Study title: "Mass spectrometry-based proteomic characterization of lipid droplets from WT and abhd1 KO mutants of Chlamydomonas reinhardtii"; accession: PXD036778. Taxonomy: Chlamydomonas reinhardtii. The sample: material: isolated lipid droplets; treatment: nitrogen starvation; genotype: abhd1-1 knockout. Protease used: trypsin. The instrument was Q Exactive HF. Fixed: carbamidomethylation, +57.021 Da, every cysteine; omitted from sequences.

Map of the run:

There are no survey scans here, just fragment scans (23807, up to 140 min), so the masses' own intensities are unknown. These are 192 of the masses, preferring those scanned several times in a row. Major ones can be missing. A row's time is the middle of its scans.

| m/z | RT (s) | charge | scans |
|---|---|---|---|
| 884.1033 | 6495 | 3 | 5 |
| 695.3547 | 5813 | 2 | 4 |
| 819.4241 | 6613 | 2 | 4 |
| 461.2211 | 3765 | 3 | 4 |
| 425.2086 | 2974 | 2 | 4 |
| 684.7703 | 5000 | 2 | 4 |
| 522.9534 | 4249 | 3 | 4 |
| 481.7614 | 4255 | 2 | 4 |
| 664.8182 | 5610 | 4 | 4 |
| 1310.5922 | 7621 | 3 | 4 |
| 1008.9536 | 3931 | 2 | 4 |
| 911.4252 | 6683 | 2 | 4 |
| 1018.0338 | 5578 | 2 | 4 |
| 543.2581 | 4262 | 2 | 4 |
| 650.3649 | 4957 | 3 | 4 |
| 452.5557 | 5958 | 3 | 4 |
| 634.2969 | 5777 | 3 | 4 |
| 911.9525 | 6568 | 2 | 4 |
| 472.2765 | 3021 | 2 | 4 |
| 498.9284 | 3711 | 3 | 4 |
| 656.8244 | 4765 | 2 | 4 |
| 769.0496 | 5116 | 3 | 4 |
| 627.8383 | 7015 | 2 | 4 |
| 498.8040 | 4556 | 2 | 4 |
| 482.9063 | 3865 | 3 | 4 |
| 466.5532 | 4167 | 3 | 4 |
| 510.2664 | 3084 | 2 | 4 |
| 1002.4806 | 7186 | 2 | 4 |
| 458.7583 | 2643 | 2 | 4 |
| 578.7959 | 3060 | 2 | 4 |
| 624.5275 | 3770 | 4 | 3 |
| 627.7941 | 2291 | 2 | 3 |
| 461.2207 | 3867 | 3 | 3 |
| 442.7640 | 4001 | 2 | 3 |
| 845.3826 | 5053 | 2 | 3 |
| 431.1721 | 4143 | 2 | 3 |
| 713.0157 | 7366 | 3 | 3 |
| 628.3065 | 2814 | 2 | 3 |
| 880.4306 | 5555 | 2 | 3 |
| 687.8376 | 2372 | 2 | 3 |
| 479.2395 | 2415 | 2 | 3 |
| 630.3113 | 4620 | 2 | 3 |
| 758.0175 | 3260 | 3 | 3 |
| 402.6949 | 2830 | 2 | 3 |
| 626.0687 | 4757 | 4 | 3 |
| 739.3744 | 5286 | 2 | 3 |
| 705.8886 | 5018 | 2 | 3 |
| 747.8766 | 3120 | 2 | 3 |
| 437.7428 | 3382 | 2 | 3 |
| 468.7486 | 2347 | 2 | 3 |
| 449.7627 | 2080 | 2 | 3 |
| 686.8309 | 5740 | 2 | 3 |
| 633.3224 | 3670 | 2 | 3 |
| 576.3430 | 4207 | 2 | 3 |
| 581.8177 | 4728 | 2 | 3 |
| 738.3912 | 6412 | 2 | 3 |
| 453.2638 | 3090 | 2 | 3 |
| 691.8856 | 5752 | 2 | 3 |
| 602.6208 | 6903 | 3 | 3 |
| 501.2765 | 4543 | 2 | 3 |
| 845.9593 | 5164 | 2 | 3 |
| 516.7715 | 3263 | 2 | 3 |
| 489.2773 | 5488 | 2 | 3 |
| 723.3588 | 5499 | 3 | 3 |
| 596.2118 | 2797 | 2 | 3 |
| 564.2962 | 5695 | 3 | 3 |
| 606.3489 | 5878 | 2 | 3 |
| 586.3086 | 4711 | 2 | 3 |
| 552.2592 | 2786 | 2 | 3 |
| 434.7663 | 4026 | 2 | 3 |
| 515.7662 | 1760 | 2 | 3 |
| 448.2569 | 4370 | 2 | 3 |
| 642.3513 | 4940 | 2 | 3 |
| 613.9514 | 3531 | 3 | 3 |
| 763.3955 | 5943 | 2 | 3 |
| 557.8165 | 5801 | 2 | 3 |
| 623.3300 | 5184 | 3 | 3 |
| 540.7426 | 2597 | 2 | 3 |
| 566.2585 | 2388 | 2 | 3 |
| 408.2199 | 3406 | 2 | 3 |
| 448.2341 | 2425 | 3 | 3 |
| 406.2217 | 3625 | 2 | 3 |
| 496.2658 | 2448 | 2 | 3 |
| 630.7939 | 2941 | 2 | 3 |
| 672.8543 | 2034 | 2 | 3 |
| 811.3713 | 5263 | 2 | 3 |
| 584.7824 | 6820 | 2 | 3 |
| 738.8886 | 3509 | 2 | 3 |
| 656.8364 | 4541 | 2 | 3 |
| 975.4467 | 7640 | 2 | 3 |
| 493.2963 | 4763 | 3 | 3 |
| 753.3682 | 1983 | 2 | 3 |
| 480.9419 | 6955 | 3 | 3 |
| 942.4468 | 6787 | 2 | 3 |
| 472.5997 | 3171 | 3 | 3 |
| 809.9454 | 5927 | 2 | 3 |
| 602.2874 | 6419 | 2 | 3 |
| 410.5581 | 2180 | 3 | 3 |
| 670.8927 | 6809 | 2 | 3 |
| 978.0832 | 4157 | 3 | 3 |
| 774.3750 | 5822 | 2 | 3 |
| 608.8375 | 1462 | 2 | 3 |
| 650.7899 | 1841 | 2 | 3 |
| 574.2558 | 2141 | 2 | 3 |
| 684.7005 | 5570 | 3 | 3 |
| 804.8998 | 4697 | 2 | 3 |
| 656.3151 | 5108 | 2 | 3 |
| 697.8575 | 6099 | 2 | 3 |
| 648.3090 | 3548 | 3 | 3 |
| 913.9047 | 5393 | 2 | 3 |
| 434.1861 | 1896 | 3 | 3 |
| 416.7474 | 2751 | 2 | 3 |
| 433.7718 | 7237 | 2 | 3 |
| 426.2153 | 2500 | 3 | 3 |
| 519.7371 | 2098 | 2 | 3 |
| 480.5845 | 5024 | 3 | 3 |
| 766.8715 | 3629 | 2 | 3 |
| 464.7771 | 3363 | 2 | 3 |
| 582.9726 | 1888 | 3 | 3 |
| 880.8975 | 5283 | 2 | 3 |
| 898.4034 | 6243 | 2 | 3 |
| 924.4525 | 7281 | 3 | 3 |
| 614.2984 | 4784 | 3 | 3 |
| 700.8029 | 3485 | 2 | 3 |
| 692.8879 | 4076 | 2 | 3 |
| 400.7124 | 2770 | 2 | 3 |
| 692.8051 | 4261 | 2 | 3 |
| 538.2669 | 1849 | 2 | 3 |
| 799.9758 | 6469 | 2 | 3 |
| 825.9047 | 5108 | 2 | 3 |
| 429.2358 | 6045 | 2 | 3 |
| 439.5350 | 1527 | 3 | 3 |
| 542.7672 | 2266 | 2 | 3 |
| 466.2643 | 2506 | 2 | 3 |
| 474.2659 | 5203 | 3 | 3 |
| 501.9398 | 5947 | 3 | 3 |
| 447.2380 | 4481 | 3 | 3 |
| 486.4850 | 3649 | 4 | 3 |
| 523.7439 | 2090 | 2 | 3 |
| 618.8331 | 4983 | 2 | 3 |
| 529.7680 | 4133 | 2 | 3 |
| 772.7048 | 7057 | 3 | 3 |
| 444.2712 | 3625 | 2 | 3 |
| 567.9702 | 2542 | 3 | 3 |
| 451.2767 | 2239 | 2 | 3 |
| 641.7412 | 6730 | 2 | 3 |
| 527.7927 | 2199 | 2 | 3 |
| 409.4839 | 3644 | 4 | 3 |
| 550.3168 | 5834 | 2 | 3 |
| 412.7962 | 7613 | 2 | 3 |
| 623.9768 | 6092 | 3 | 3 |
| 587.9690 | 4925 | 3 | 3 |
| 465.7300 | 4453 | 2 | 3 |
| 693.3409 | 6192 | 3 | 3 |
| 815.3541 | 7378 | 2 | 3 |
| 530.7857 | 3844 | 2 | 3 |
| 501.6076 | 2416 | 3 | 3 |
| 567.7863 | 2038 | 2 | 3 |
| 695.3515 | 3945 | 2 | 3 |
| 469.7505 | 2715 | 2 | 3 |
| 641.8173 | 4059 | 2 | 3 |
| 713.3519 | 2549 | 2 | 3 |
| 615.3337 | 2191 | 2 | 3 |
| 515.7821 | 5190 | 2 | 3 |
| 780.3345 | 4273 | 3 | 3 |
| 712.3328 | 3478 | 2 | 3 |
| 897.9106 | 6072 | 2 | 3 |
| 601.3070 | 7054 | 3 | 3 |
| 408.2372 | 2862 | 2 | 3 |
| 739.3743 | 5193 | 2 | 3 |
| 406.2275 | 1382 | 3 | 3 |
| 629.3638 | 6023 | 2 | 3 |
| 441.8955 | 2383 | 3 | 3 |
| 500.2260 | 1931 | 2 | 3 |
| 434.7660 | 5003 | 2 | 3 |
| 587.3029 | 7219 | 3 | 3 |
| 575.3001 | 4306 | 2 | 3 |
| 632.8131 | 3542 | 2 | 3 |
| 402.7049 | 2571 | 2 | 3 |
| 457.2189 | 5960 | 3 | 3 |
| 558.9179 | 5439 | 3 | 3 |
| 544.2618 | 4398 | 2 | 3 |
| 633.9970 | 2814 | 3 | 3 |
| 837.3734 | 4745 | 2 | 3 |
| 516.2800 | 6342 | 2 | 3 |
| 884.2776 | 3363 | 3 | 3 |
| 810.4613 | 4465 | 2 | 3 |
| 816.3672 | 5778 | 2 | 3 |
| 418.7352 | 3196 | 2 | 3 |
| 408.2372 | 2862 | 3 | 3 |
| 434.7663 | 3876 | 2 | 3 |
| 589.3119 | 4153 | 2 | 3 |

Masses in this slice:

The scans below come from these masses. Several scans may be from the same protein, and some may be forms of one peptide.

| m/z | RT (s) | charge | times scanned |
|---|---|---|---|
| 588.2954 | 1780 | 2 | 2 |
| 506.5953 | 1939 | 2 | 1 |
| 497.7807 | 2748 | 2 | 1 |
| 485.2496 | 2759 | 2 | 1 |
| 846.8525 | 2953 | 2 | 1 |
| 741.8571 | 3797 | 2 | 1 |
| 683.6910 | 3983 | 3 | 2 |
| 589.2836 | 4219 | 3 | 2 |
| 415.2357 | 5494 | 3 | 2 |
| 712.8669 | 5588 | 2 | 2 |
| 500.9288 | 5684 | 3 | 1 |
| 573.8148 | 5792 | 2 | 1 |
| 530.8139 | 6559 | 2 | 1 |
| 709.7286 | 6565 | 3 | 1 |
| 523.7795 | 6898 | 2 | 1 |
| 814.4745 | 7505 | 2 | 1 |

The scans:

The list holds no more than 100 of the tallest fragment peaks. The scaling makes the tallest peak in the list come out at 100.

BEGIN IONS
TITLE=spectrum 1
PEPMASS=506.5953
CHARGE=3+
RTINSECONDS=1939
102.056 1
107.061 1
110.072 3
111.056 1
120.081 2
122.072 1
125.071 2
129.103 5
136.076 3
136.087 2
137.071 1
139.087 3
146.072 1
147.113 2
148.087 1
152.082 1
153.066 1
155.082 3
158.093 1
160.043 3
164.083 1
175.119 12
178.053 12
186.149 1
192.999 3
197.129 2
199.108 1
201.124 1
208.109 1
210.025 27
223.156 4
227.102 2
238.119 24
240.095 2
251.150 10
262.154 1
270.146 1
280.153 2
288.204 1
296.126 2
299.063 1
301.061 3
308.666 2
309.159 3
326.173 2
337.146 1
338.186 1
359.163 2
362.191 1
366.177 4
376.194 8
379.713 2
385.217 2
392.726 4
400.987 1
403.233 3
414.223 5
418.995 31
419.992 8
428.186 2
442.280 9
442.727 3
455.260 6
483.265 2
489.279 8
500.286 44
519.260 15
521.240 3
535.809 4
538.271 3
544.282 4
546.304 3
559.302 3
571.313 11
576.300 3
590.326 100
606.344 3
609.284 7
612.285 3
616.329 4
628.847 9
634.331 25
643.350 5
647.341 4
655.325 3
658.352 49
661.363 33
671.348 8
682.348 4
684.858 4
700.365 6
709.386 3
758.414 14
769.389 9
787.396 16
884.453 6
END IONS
Candidate: HLPAGTGPESAPVER
How sure: confident, 99%
Matched peaks: y1 (175.119), y3 (403.233), y4 (500.286), y6 (658.352), y7 (787.396), y8 (884.453), y8 2+ (442.727), b2 (251.150), b7 (634.331), y1-NH3 (158.093), y3-H2O (385.217), y7-H2O (769.389), y14-NH3 2+ (682.348), b6-H2O (559.302), b6-H2O 2+ (280.153), b7-H2O 2+ (308.666), a2 (223.156), internal PVE (326.173), E immonium (102.056), H immonium (110.072)

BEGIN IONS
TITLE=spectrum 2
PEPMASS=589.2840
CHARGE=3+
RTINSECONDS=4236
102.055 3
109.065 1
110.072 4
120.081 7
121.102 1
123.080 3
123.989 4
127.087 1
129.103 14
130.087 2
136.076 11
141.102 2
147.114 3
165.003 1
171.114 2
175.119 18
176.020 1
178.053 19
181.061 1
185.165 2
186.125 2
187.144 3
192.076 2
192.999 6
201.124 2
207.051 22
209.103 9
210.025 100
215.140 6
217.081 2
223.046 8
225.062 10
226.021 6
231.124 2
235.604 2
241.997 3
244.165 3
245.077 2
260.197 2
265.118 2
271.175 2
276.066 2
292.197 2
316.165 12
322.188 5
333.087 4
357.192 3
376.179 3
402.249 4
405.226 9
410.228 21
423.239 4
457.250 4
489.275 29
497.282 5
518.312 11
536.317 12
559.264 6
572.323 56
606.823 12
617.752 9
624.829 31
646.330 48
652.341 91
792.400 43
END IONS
Candidate: AHLTLVCDGM[Oxidation]YSNLR
How sure: confident, 99%
Matched peaks: y1 (175.119), y3 (402.249), y4 (489.275), y5 (652.341), b2 (209.103), b3 (322.188), b4 (423.239), b5 (536.317), y2-NH3 (271.175), y7-CH4SO (792.400), b4-H2O (405.226), b5-H2O (518.312), internal CDG (333.087), H immonium (110.072), Y immonium (136.076)

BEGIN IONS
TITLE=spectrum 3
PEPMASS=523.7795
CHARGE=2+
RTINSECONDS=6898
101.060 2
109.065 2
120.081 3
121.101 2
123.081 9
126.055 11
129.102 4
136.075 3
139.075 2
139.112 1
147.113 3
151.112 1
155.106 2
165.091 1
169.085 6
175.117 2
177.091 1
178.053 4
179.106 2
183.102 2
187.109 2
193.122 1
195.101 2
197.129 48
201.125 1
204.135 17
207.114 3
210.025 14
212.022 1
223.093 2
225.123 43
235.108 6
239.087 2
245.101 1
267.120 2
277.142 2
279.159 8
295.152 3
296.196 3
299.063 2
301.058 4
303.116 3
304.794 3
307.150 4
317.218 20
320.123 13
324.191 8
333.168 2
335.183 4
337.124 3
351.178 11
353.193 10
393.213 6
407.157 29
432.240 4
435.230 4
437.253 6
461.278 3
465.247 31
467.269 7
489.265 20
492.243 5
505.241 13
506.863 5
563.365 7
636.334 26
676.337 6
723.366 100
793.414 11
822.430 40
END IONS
Candidate: [Formyl]-PVVSFGDIGK
How sure: fairly confident, 85%
Alternatives: none of these - doubtful, 15%
Matched peaks: y1 (147.113), y2 (204.135), y3 (317.218), y4 (432.240), y5 (489.265), y6 (636.334), y7 (723.366), y8 (822.430), b1 (126.055), b2 (225.123), b3 (324.191), y1-H2O (129.102), y2-NH3 (187.109), b2-H2O (207.114), b4-H2O (393.213), a2 (197.129), a3 (296.196), internal SF (235.108), internal FGD (320.123), internal SFGD (407.157), F immonium (120.081)

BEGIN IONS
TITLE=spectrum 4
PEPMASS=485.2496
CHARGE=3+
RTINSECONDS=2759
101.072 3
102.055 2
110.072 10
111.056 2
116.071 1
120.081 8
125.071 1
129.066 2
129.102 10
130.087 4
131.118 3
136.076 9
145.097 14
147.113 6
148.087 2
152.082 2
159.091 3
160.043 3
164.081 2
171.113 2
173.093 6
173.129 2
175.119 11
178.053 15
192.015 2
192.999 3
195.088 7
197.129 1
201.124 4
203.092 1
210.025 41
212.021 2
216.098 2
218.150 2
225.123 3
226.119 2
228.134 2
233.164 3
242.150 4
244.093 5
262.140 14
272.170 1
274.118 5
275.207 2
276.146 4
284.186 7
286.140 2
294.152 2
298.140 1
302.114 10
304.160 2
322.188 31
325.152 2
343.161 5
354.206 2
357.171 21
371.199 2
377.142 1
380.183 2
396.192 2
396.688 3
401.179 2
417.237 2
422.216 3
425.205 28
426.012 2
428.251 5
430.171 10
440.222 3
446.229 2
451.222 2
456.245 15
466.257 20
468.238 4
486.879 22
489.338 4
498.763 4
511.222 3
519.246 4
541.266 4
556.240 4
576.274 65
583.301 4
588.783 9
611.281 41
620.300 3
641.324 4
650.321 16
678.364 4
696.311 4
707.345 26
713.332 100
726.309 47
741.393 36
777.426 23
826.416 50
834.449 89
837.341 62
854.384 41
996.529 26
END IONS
Candidate: TAGDLGLIHGTNER
How sure: confident, 99%
Matched peaks: y1 (175.119), y2 (304.160), y4 (519.246), y5 (576.274), y6 (713.332), y6 2+ (357.171), y7 (826.416), y9 (996.529), y9 2+ (498.763), y12 2+ (641.324), b2 (173.093), y3-NH3 (401.179), y6-NH3 (696.311), b5-H2O (440.222), a2 (145.097), internal AGD (244.093), internal GDL (286.140), internal GDLG (343.161), E immonium (102.055), H immonium (110.072)

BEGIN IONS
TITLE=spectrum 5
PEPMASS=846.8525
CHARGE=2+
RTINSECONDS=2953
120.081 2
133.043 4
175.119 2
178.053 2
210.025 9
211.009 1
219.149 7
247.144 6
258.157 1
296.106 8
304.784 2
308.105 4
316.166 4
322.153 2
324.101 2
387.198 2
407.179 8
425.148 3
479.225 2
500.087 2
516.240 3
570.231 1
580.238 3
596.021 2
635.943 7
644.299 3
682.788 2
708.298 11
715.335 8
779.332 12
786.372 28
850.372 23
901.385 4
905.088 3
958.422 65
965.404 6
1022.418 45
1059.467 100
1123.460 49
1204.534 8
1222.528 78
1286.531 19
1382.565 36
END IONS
Candidate: VFCYTGDAAQEEM[Oxidation]R
How sure: confident, 99%
Matched peaks: y1 (175.119), y2 (322.153), y4 (580.238), y5 (708.298), y6 (779.332), y7 (850.372), y8 (965.404), y9 (1022.418), y10 (1123.460), y11 (1286.531), b2 (247.144), b3 (407.179), b4 (570.231), y2-CH4SO (258.157), y3-CH4SO (387.198), y4-CH4SO (516.240), y5-CH4SO (644.299), y6-CH4SO (715.335), y7-CH4SO (786.372), y9-CH4SO (958.422), y10-CH4SO (1059.467), y11-CH4SO (1222.528), y12-CH4SO (1382.565), a2 (219.149), internal CYT (425.148), F immonium (120.081), C(cam) immonium (133.043)

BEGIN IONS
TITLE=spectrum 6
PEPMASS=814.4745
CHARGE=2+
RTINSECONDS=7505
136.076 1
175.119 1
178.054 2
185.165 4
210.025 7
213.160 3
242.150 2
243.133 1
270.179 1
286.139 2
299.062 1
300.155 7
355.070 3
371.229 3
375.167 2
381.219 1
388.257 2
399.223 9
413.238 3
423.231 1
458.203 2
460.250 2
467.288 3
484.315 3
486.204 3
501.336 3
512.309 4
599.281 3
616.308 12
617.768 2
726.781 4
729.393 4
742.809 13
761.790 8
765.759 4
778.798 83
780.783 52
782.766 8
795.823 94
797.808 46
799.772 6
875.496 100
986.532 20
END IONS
Candidate: IVGELLQPGGYLQLK
How sure: confident, 99%
Matched peaks: y3 (388.257), y4 (501.336), y8 (875.496), b2 (213.160), b3 (270.179), b4 (399.223), b5 (512.309), y3-NH3 (371.229), y4-NH3 (484.315), y9-NH3 (986.532), b4-H2O (381.219), a2 (185.165), internal VGE (286.139), internal GEL (300.155), internal PGGY (375.167), internal GELL (413.238), internal PGGYLQ (616.308), Y immonium (136.076)

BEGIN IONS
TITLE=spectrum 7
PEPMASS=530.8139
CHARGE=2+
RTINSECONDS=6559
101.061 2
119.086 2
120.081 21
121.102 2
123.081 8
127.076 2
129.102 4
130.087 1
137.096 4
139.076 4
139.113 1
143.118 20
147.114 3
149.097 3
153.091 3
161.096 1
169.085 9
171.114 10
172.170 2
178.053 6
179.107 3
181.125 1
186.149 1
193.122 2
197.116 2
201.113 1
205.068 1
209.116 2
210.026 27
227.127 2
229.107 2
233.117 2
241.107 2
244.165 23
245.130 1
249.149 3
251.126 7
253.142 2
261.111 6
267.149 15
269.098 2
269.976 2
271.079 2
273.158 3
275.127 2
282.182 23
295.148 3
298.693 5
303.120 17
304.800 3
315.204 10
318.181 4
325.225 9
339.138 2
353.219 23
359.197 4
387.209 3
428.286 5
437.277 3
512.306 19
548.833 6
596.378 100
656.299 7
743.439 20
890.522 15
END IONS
Candidate: AVFFPALAPK
How sure: confident, 99%
Matched peaks: y1 (147.114), y2 (244.165), y3 (315.204), y4 (428.286), y6 (596.378), y6 2+ (298.693), y7 (743.439), y8 (890.522), b2 (171.114), b3 (318.181), y1-H2O (129.102), y1-NH3 (130.087), a2 (143.118), internal FP (245.130), internal PAL (282.182), internal PALA (353.219), F immonium (120.081)

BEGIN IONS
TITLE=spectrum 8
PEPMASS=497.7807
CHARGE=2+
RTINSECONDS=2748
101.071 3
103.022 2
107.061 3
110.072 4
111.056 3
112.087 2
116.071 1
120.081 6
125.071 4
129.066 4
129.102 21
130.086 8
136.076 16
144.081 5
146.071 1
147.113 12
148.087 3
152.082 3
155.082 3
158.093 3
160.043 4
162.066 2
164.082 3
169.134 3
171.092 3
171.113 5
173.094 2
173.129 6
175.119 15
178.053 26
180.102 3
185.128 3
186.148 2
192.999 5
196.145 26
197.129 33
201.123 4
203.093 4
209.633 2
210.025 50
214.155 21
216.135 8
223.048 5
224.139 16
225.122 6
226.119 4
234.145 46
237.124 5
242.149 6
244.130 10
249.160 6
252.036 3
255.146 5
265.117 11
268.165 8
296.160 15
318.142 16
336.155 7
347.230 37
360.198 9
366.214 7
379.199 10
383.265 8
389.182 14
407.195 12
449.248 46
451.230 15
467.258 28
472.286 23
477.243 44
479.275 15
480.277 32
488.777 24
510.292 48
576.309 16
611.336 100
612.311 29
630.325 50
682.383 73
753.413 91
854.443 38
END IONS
Candidate: QLAATYLSK
How sure: confident, 99%
Matched peaks: y1 (147.113), y2 (234.145), y3 (347.230), y4 (510.292), y5 (611.336), y6 (682.383), y7 (753.413), b2 (242.149), y1-H2O (129.102), y1-NH3 (130.086), y2-H2O (216.135), b2-H2O (224.139), b2-NH3 (225.122), b3-NH3 (296.160), b4-H2O (366.214), b5-H2O (467.258), b6-H2O (630.325), a1 (101.071), a2 (214.155), precursor-H2O 2+ (488.777), internal AT-H2O (155.082), internal AT (173.094), internal LS-CO (173.129), internal LA (185.128), internal LS (201.123), internal AAT-H2O (226.119), internal TY-CO (237.124), internal AAT (244.130), internal TY (265.117), internal ATY-H2O (318.142), internal ATY (336.155), internal AATY (407.195), Y immonium (136.076)

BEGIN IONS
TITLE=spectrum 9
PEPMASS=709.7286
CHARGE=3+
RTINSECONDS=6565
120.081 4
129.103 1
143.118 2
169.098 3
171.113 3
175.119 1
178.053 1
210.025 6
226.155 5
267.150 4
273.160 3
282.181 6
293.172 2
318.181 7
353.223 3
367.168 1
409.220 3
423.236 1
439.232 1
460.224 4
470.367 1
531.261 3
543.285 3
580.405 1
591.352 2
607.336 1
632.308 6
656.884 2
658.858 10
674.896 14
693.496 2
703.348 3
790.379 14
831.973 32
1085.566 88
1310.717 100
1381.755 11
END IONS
Against scan 7, this peptide measures about 1066.55 Da heavier. Shared peaks include scan 7's b2 and b3. Shifted by that mass, divided by the ion's charge: that scan's y2 to 1310.717 (y14 here), y3 to 1381.755 (y15 here), y6 2+ to 831.973 (y18 2+ here).
Candidate: AVFFPALAPKPVVSATAGNGGR
How sure: confident, 99%
Matched peaks: y1 (175.119), y5 (460.224), y6 (531.261), y7 (632.308), y8 (703.348), y9 (790.379), y12 (1085.566), y12 2+ (543.285), y13 2+ (607.336), y14 (1310.717), y15 (1381.755), y18 2+ (831.973), b2 (171.113), b3 (318.181), a2 (143.118), internal PA (169.098), internal PK (226.155), internal PAL (282.181), F immonium (120.081)

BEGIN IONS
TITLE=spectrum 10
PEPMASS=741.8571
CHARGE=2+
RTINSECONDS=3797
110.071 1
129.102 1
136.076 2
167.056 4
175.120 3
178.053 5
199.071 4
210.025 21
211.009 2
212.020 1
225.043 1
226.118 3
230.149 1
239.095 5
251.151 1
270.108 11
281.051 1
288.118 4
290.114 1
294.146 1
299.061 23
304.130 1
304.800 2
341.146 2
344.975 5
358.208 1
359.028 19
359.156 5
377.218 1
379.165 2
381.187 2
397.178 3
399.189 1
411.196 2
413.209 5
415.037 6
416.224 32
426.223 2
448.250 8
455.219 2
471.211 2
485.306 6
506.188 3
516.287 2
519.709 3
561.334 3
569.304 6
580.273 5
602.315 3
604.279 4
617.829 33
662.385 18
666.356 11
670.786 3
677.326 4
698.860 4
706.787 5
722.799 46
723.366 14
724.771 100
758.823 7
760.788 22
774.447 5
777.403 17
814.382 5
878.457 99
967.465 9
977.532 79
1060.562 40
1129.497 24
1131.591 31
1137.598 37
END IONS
Candidate: DTAAM[Oxidation]VTDTIATTR
How sure: confident, 99%
Matched peaks: y1 (175.120), y3 (377.218), y4 (448.250), y5 (561.334), y6 (662.385), y7 (777.403), y8 (878.457), y9 (977.532), b3 (288.118), b4 (359.156), b5 (506.188), y10-CH4SO (1060.562), b2-H2O (199.071), b3-H2O (270.108), b4-H2O (341.146), internal AAM[Oxidation] (290.114)

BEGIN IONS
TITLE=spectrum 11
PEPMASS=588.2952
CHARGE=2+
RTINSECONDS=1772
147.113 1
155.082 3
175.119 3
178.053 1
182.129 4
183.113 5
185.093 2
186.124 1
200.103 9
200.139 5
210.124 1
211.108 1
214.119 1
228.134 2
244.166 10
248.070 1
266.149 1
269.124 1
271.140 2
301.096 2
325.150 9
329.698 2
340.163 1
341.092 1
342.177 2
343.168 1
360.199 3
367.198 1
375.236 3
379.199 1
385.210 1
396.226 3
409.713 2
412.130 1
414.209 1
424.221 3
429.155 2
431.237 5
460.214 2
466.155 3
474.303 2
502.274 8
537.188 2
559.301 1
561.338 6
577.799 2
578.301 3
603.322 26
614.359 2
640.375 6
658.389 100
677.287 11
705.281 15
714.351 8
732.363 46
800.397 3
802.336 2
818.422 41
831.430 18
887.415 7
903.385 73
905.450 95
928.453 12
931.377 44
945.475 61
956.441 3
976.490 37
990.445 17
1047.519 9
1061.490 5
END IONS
Candidate: GAAASCPSVTVR
How sure: confident, 99%
Matched peaks: y1 (175.119), y3 (375.236), y4 (474.303), y5 (561.338), y6 (658.389), y6 2+ (329.698), y7 (818.422), y7 2+ (409.713), y8 (905.450), y9 (976.490), y10 (1047.519), b3 (200.103), b4 (271.140), y6-H2O (640.375), b5-H2O (340.163), internal PS (185.093), internal AAA (214.119), internal SC (248.070), internal PSVT (385.210)
Likely also present: QVNVETAAGAGR/2 at m/z 586.80, with b2 (228.134), b3 (342.177), y4 (360.199), y5 (431.237), y6 (502.274), y7 (603.322), y8 (732.363), y9 (831.430), y10 (945.475)

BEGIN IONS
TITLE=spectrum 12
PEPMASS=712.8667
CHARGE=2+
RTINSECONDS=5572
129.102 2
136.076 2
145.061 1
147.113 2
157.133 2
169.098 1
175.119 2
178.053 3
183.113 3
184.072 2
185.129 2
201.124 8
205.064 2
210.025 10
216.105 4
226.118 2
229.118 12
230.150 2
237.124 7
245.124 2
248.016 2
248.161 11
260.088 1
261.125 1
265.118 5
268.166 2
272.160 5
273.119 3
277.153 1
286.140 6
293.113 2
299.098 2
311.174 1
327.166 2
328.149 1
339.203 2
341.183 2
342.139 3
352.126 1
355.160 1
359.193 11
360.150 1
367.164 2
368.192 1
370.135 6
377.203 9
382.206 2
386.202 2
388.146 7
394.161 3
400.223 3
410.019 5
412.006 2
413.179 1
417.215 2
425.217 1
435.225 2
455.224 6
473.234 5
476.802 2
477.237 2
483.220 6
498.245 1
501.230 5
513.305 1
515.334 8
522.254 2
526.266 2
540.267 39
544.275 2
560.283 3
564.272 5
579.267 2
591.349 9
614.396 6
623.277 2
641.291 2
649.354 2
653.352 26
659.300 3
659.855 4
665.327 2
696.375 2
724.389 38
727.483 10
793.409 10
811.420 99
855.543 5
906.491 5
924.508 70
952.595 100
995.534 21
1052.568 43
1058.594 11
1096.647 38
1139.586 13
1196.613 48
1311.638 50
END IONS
Candidate: LDGSGALSALYETK
How sure: confident, 99%
Matched peaks: y1 (147.113), y2 (248.161), y3 (377.203), y4 (540.267), y5 (653.352), y6 (724.389), y7 (811.420), y8 (924.508), y9 (995.534), y10 (1052.568), y11 (1139.586), y12 (1196.613), y13 (1311.638), b2 (229.118), b3 (286.140), b6 (501.230), y1-H2O (129.102), y2-H2O (230.150), y3-H2O (359.193), y4-H2O (522.254), y7-H2O (793.409), y8-H2O (906.491), b4-H2O (355.160), b6-H2O (483.220), a2 (201.124), a6 (473.234), internal GS (145.061), internal AL-CO (157.133), internal AL (185.129), internal DGS (260.088), internal YE-CO (265.118), internal ALS (272.160), internal GSGA (273.119), internal LY (277.153), internal YE (293.113), internal YET (394.161), internal SALY (435.225), internal ALYE (477.237), Y immonium (136.076)

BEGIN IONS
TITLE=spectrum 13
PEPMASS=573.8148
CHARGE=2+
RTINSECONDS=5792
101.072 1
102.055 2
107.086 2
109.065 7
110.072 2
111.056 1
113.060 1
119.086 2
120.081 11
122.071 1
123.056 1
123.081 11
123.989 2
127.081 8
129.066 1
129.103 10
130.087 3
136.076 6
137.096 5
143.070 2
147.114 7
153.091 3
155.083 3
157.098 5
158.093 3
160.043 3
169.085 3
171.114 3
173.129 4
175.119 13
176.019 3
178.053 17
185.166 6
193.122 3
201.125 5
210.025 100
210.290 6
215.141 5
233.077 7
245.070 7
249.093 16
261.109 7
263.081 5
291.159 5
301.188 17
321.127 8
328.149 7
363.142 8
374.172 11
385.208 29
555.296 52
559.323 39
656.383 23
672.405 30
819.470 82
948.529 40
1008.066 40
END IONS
Candidate: TPEFLAIAER
How sure: tentative, 60%
Alternatives: none of these - tentative, 40%
Matched peaks: y1 (175.119), y5 (559.323), y6 (672.405), y7 (819.470), y8 (948.529), b3 (328.149), y1-NH3 (158.093), a2 (171.114), internal PEF (374.172), internal AIAE (385.208), E immonium (102.055), F immonium (120.081)

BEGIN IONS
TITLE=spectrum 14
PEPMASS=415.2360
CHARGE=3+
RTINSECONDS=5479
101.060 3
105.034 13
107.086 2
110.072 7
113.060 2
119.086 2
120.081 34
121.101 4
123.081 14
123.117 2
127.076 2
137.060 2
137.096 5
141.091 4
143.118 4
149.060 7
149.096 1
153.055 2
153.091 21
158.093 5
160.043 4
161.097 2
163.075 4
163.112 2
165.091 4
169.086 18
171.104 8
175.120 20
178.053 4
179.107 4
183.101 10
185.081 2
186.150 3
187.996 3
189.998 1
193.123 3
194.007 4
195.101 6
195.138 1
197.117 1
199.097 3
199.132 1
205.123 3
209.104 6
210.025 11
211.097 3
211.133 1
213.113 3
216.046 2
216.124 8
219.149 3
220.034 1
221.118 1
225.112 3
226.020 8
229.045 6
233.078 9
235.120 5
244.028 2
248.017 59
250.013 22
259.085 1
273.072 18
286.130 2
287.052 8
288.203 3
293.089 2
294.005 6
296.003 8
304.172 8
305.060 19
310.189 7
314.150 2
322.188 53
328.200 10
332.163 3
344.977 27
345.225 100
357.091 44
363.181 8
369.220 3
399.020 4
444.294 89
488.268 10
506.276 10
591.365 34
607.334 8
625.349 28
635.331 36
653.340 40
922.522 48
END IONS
Candidate: IAHPSFFVGLR
How sure: confident, 99%
Matched peaks: y1 (175.120), y2 (288.203), y3 (345.225), y4 (444.294), y5 (591.365), y8 (922.522), b3 (322.188), b5 (506.276), b6 (653.340), y1-NH3 (158.093), y3-NH3 (328.200), b3-H2O (304.172), b5-H2O (488.268), b6-H2O (635.331), a6 (625.349), internal AH (209.104), internal HP (235.120), internal PSF-H2O (314.150), internal PSF (332.163), H immonium (110.072), F immonium (120.081)

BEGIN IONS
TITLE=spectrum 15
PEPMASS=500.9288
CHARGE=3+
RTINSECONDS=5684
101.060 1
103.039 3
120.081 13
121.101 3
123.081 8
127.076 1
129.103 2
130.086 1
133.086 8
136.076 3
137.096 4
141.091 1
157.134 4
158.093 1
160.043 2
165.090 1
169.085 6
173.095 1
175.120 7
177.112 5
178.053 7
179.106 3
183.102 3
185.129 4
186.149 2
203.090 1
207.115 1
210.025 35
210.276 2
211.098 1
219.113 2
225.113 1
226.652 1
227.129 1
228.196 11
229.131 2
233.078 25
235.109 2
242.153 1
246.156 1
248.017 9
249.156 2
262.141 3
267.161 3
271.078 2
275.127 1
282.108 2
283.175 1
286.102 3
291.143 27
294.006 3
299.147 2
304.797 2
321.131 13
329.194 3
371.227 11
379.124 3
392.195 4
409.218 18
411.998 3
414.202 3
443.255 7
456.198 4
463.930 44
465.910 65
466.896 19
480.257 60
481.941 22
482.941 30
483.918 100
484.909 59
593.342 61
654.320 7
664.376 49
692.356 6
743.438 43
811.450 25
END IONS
Candidate: LATSDTTFALAYAR
How sure: confident, 99%
Matched peaks: y1 (175.120), y2 (246.156), y3 (409.218), y4 (480.257), y5 (593.342), y6 (664.376), y7 (811.450), b2 (185.129), y1-NH3 (158.093), y2-NH3 (229.131), y3-NH3 (392.195), a2 (157.134), F immonium (120.081), Y immonium (136.076)

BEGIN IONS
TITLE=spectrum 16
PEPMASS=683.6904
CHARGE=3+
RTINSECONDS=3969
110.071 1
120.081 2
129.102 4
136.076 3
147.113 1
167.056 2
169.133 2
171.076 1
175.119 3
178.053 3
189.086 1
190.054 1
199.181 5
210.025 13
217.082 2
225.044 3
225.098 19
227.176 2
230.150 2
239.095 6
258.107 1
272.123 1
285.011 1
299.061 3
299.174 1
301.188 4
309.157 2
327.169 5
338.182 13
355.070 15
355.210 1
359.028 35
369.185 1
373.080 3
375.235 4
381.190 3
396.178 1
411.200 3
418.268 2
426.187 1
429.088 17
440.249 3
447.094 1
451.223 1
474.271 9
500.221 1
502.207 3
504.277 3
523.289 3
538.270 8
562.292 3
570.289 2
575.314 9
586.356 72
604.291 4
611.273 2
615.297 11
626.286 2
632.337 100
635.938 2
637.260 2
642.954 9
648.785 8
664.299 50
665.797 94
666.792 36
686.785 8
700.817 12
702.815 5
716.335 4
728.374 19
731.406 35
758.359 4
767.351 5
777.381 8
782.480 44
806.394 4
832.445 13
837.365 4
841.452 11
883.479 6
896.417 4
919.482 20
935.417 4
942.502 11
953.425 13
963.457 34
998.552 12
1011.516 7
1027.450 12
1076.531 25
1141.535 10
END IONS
Candidate: LIYSHNLTSTSTVGAEVTR
How sure: confident, 99%
Matched peaks: y1 (175.119), y3 (375.235), y4 (504.277), y5 (575.314), y6 (632.337), y7 (731.406), y8 (832.445), y9 (919.482), b2 (227.176), b6 (728.374), b7 (841.452), b8 (942.502), b9-H2O (1011.516), a2 (199.181), internal GAE (258.107), internal YSHN (502.207), H immonium (110.071), Y immonium (136.076)

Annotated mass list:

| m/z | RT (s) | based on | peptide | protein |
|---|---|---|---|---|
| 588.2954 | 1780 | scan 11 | GAAASCPSVTVR | Squalene monooxygenase (A0A2K3CR99) |
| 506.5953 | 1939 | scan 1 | HLPAGTGPESAPVER | Squalene monooxygenase (A0A2K3CR99) |
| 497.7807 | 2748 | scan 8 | QLAATYLSK | Flagellar associated protein (A0A2K3E0J7) |
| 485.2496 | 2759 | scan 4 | TAGDLGLIHGTNER | Peptidase M20 dimerisation domain-containing protein (A8IKB4) |
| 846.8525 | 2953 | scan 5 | VFCYTGDAAQEEM[Oxidation]R | Squalene monooxygenase (A0A2K3CR99) |
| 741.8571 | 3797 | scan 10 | DTAAM[Oxidation]VTDTIATTR | Peptidase M20 dimerisation domain-containing protein (A8IKB4) |
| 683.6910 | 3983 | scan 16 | LIYSHNLTSTSTVGAEVTR | Uncharacterized protein (A8I528) |
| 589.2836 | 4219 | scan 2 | AHLTLVCDGM[Oxidation]YSNLR | Squalene monooxygenase (A0A2K3CR99) |
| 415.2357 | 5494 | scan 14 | IAHPSFFVGLR | Squalene monooxygenase (A0A2K3CR99) |
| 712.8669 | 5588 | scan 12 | LDGSGALSALYETK | Uncharacterized protein (A8I528) |
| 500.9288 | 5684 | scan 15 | LATSDTTFALAYAR | Uncharacterized protein (A8I528) |
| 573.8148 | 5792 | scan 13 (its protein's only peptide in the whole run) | TPEFLAIAER (uncertain) | Uncharacterized protein (A8JBG7), if the peptide is right (rests on one peptide) |
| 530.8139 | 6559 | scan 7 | AVFFPALAPK | Squalene monooxygenase (A0A2K3CR99) |
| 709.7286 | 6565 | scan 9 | AVFFPALAPKPVVSATAGNGGR | Squalene monooxygenase (A0A2K3CR99) |
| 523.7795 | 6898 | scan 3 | [Formyl]-PVVSFGDIGK | Uncharacterized protein (A8I528) |
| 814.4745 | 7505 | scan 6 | IVGELLQPGGYLQLK | Squalene monooxygenase (A0A2K3CR99) |

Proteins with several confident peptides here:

- Scans 1, 2, 5, 6, 7, 9, 11 and 14: 8 peptides of Squalene monooxygenase (CHLRE_17g734644v5, A0A2K3CR99). These scans cover residues 70-84, 141-152, 180-194, 198-212, 220-230, 397-410 and 491-512 of its 523 residues.
- Scans 3, 12, 15 and 16: 4 peptides of Uncharacterized protein (CHLRE_05g241950v5, A8I528). These scans cover residues 2-11, 187-205, 207-220 and 232-245 of its 276 residues.
- Scans 4 and 10: 2 peptides of Peptidase M20 dimerisation domain-containing protein (CHLRE_12g508500v5, A8IKB4). These scans cover residues 346-359 and 486-499 of its 537 residues.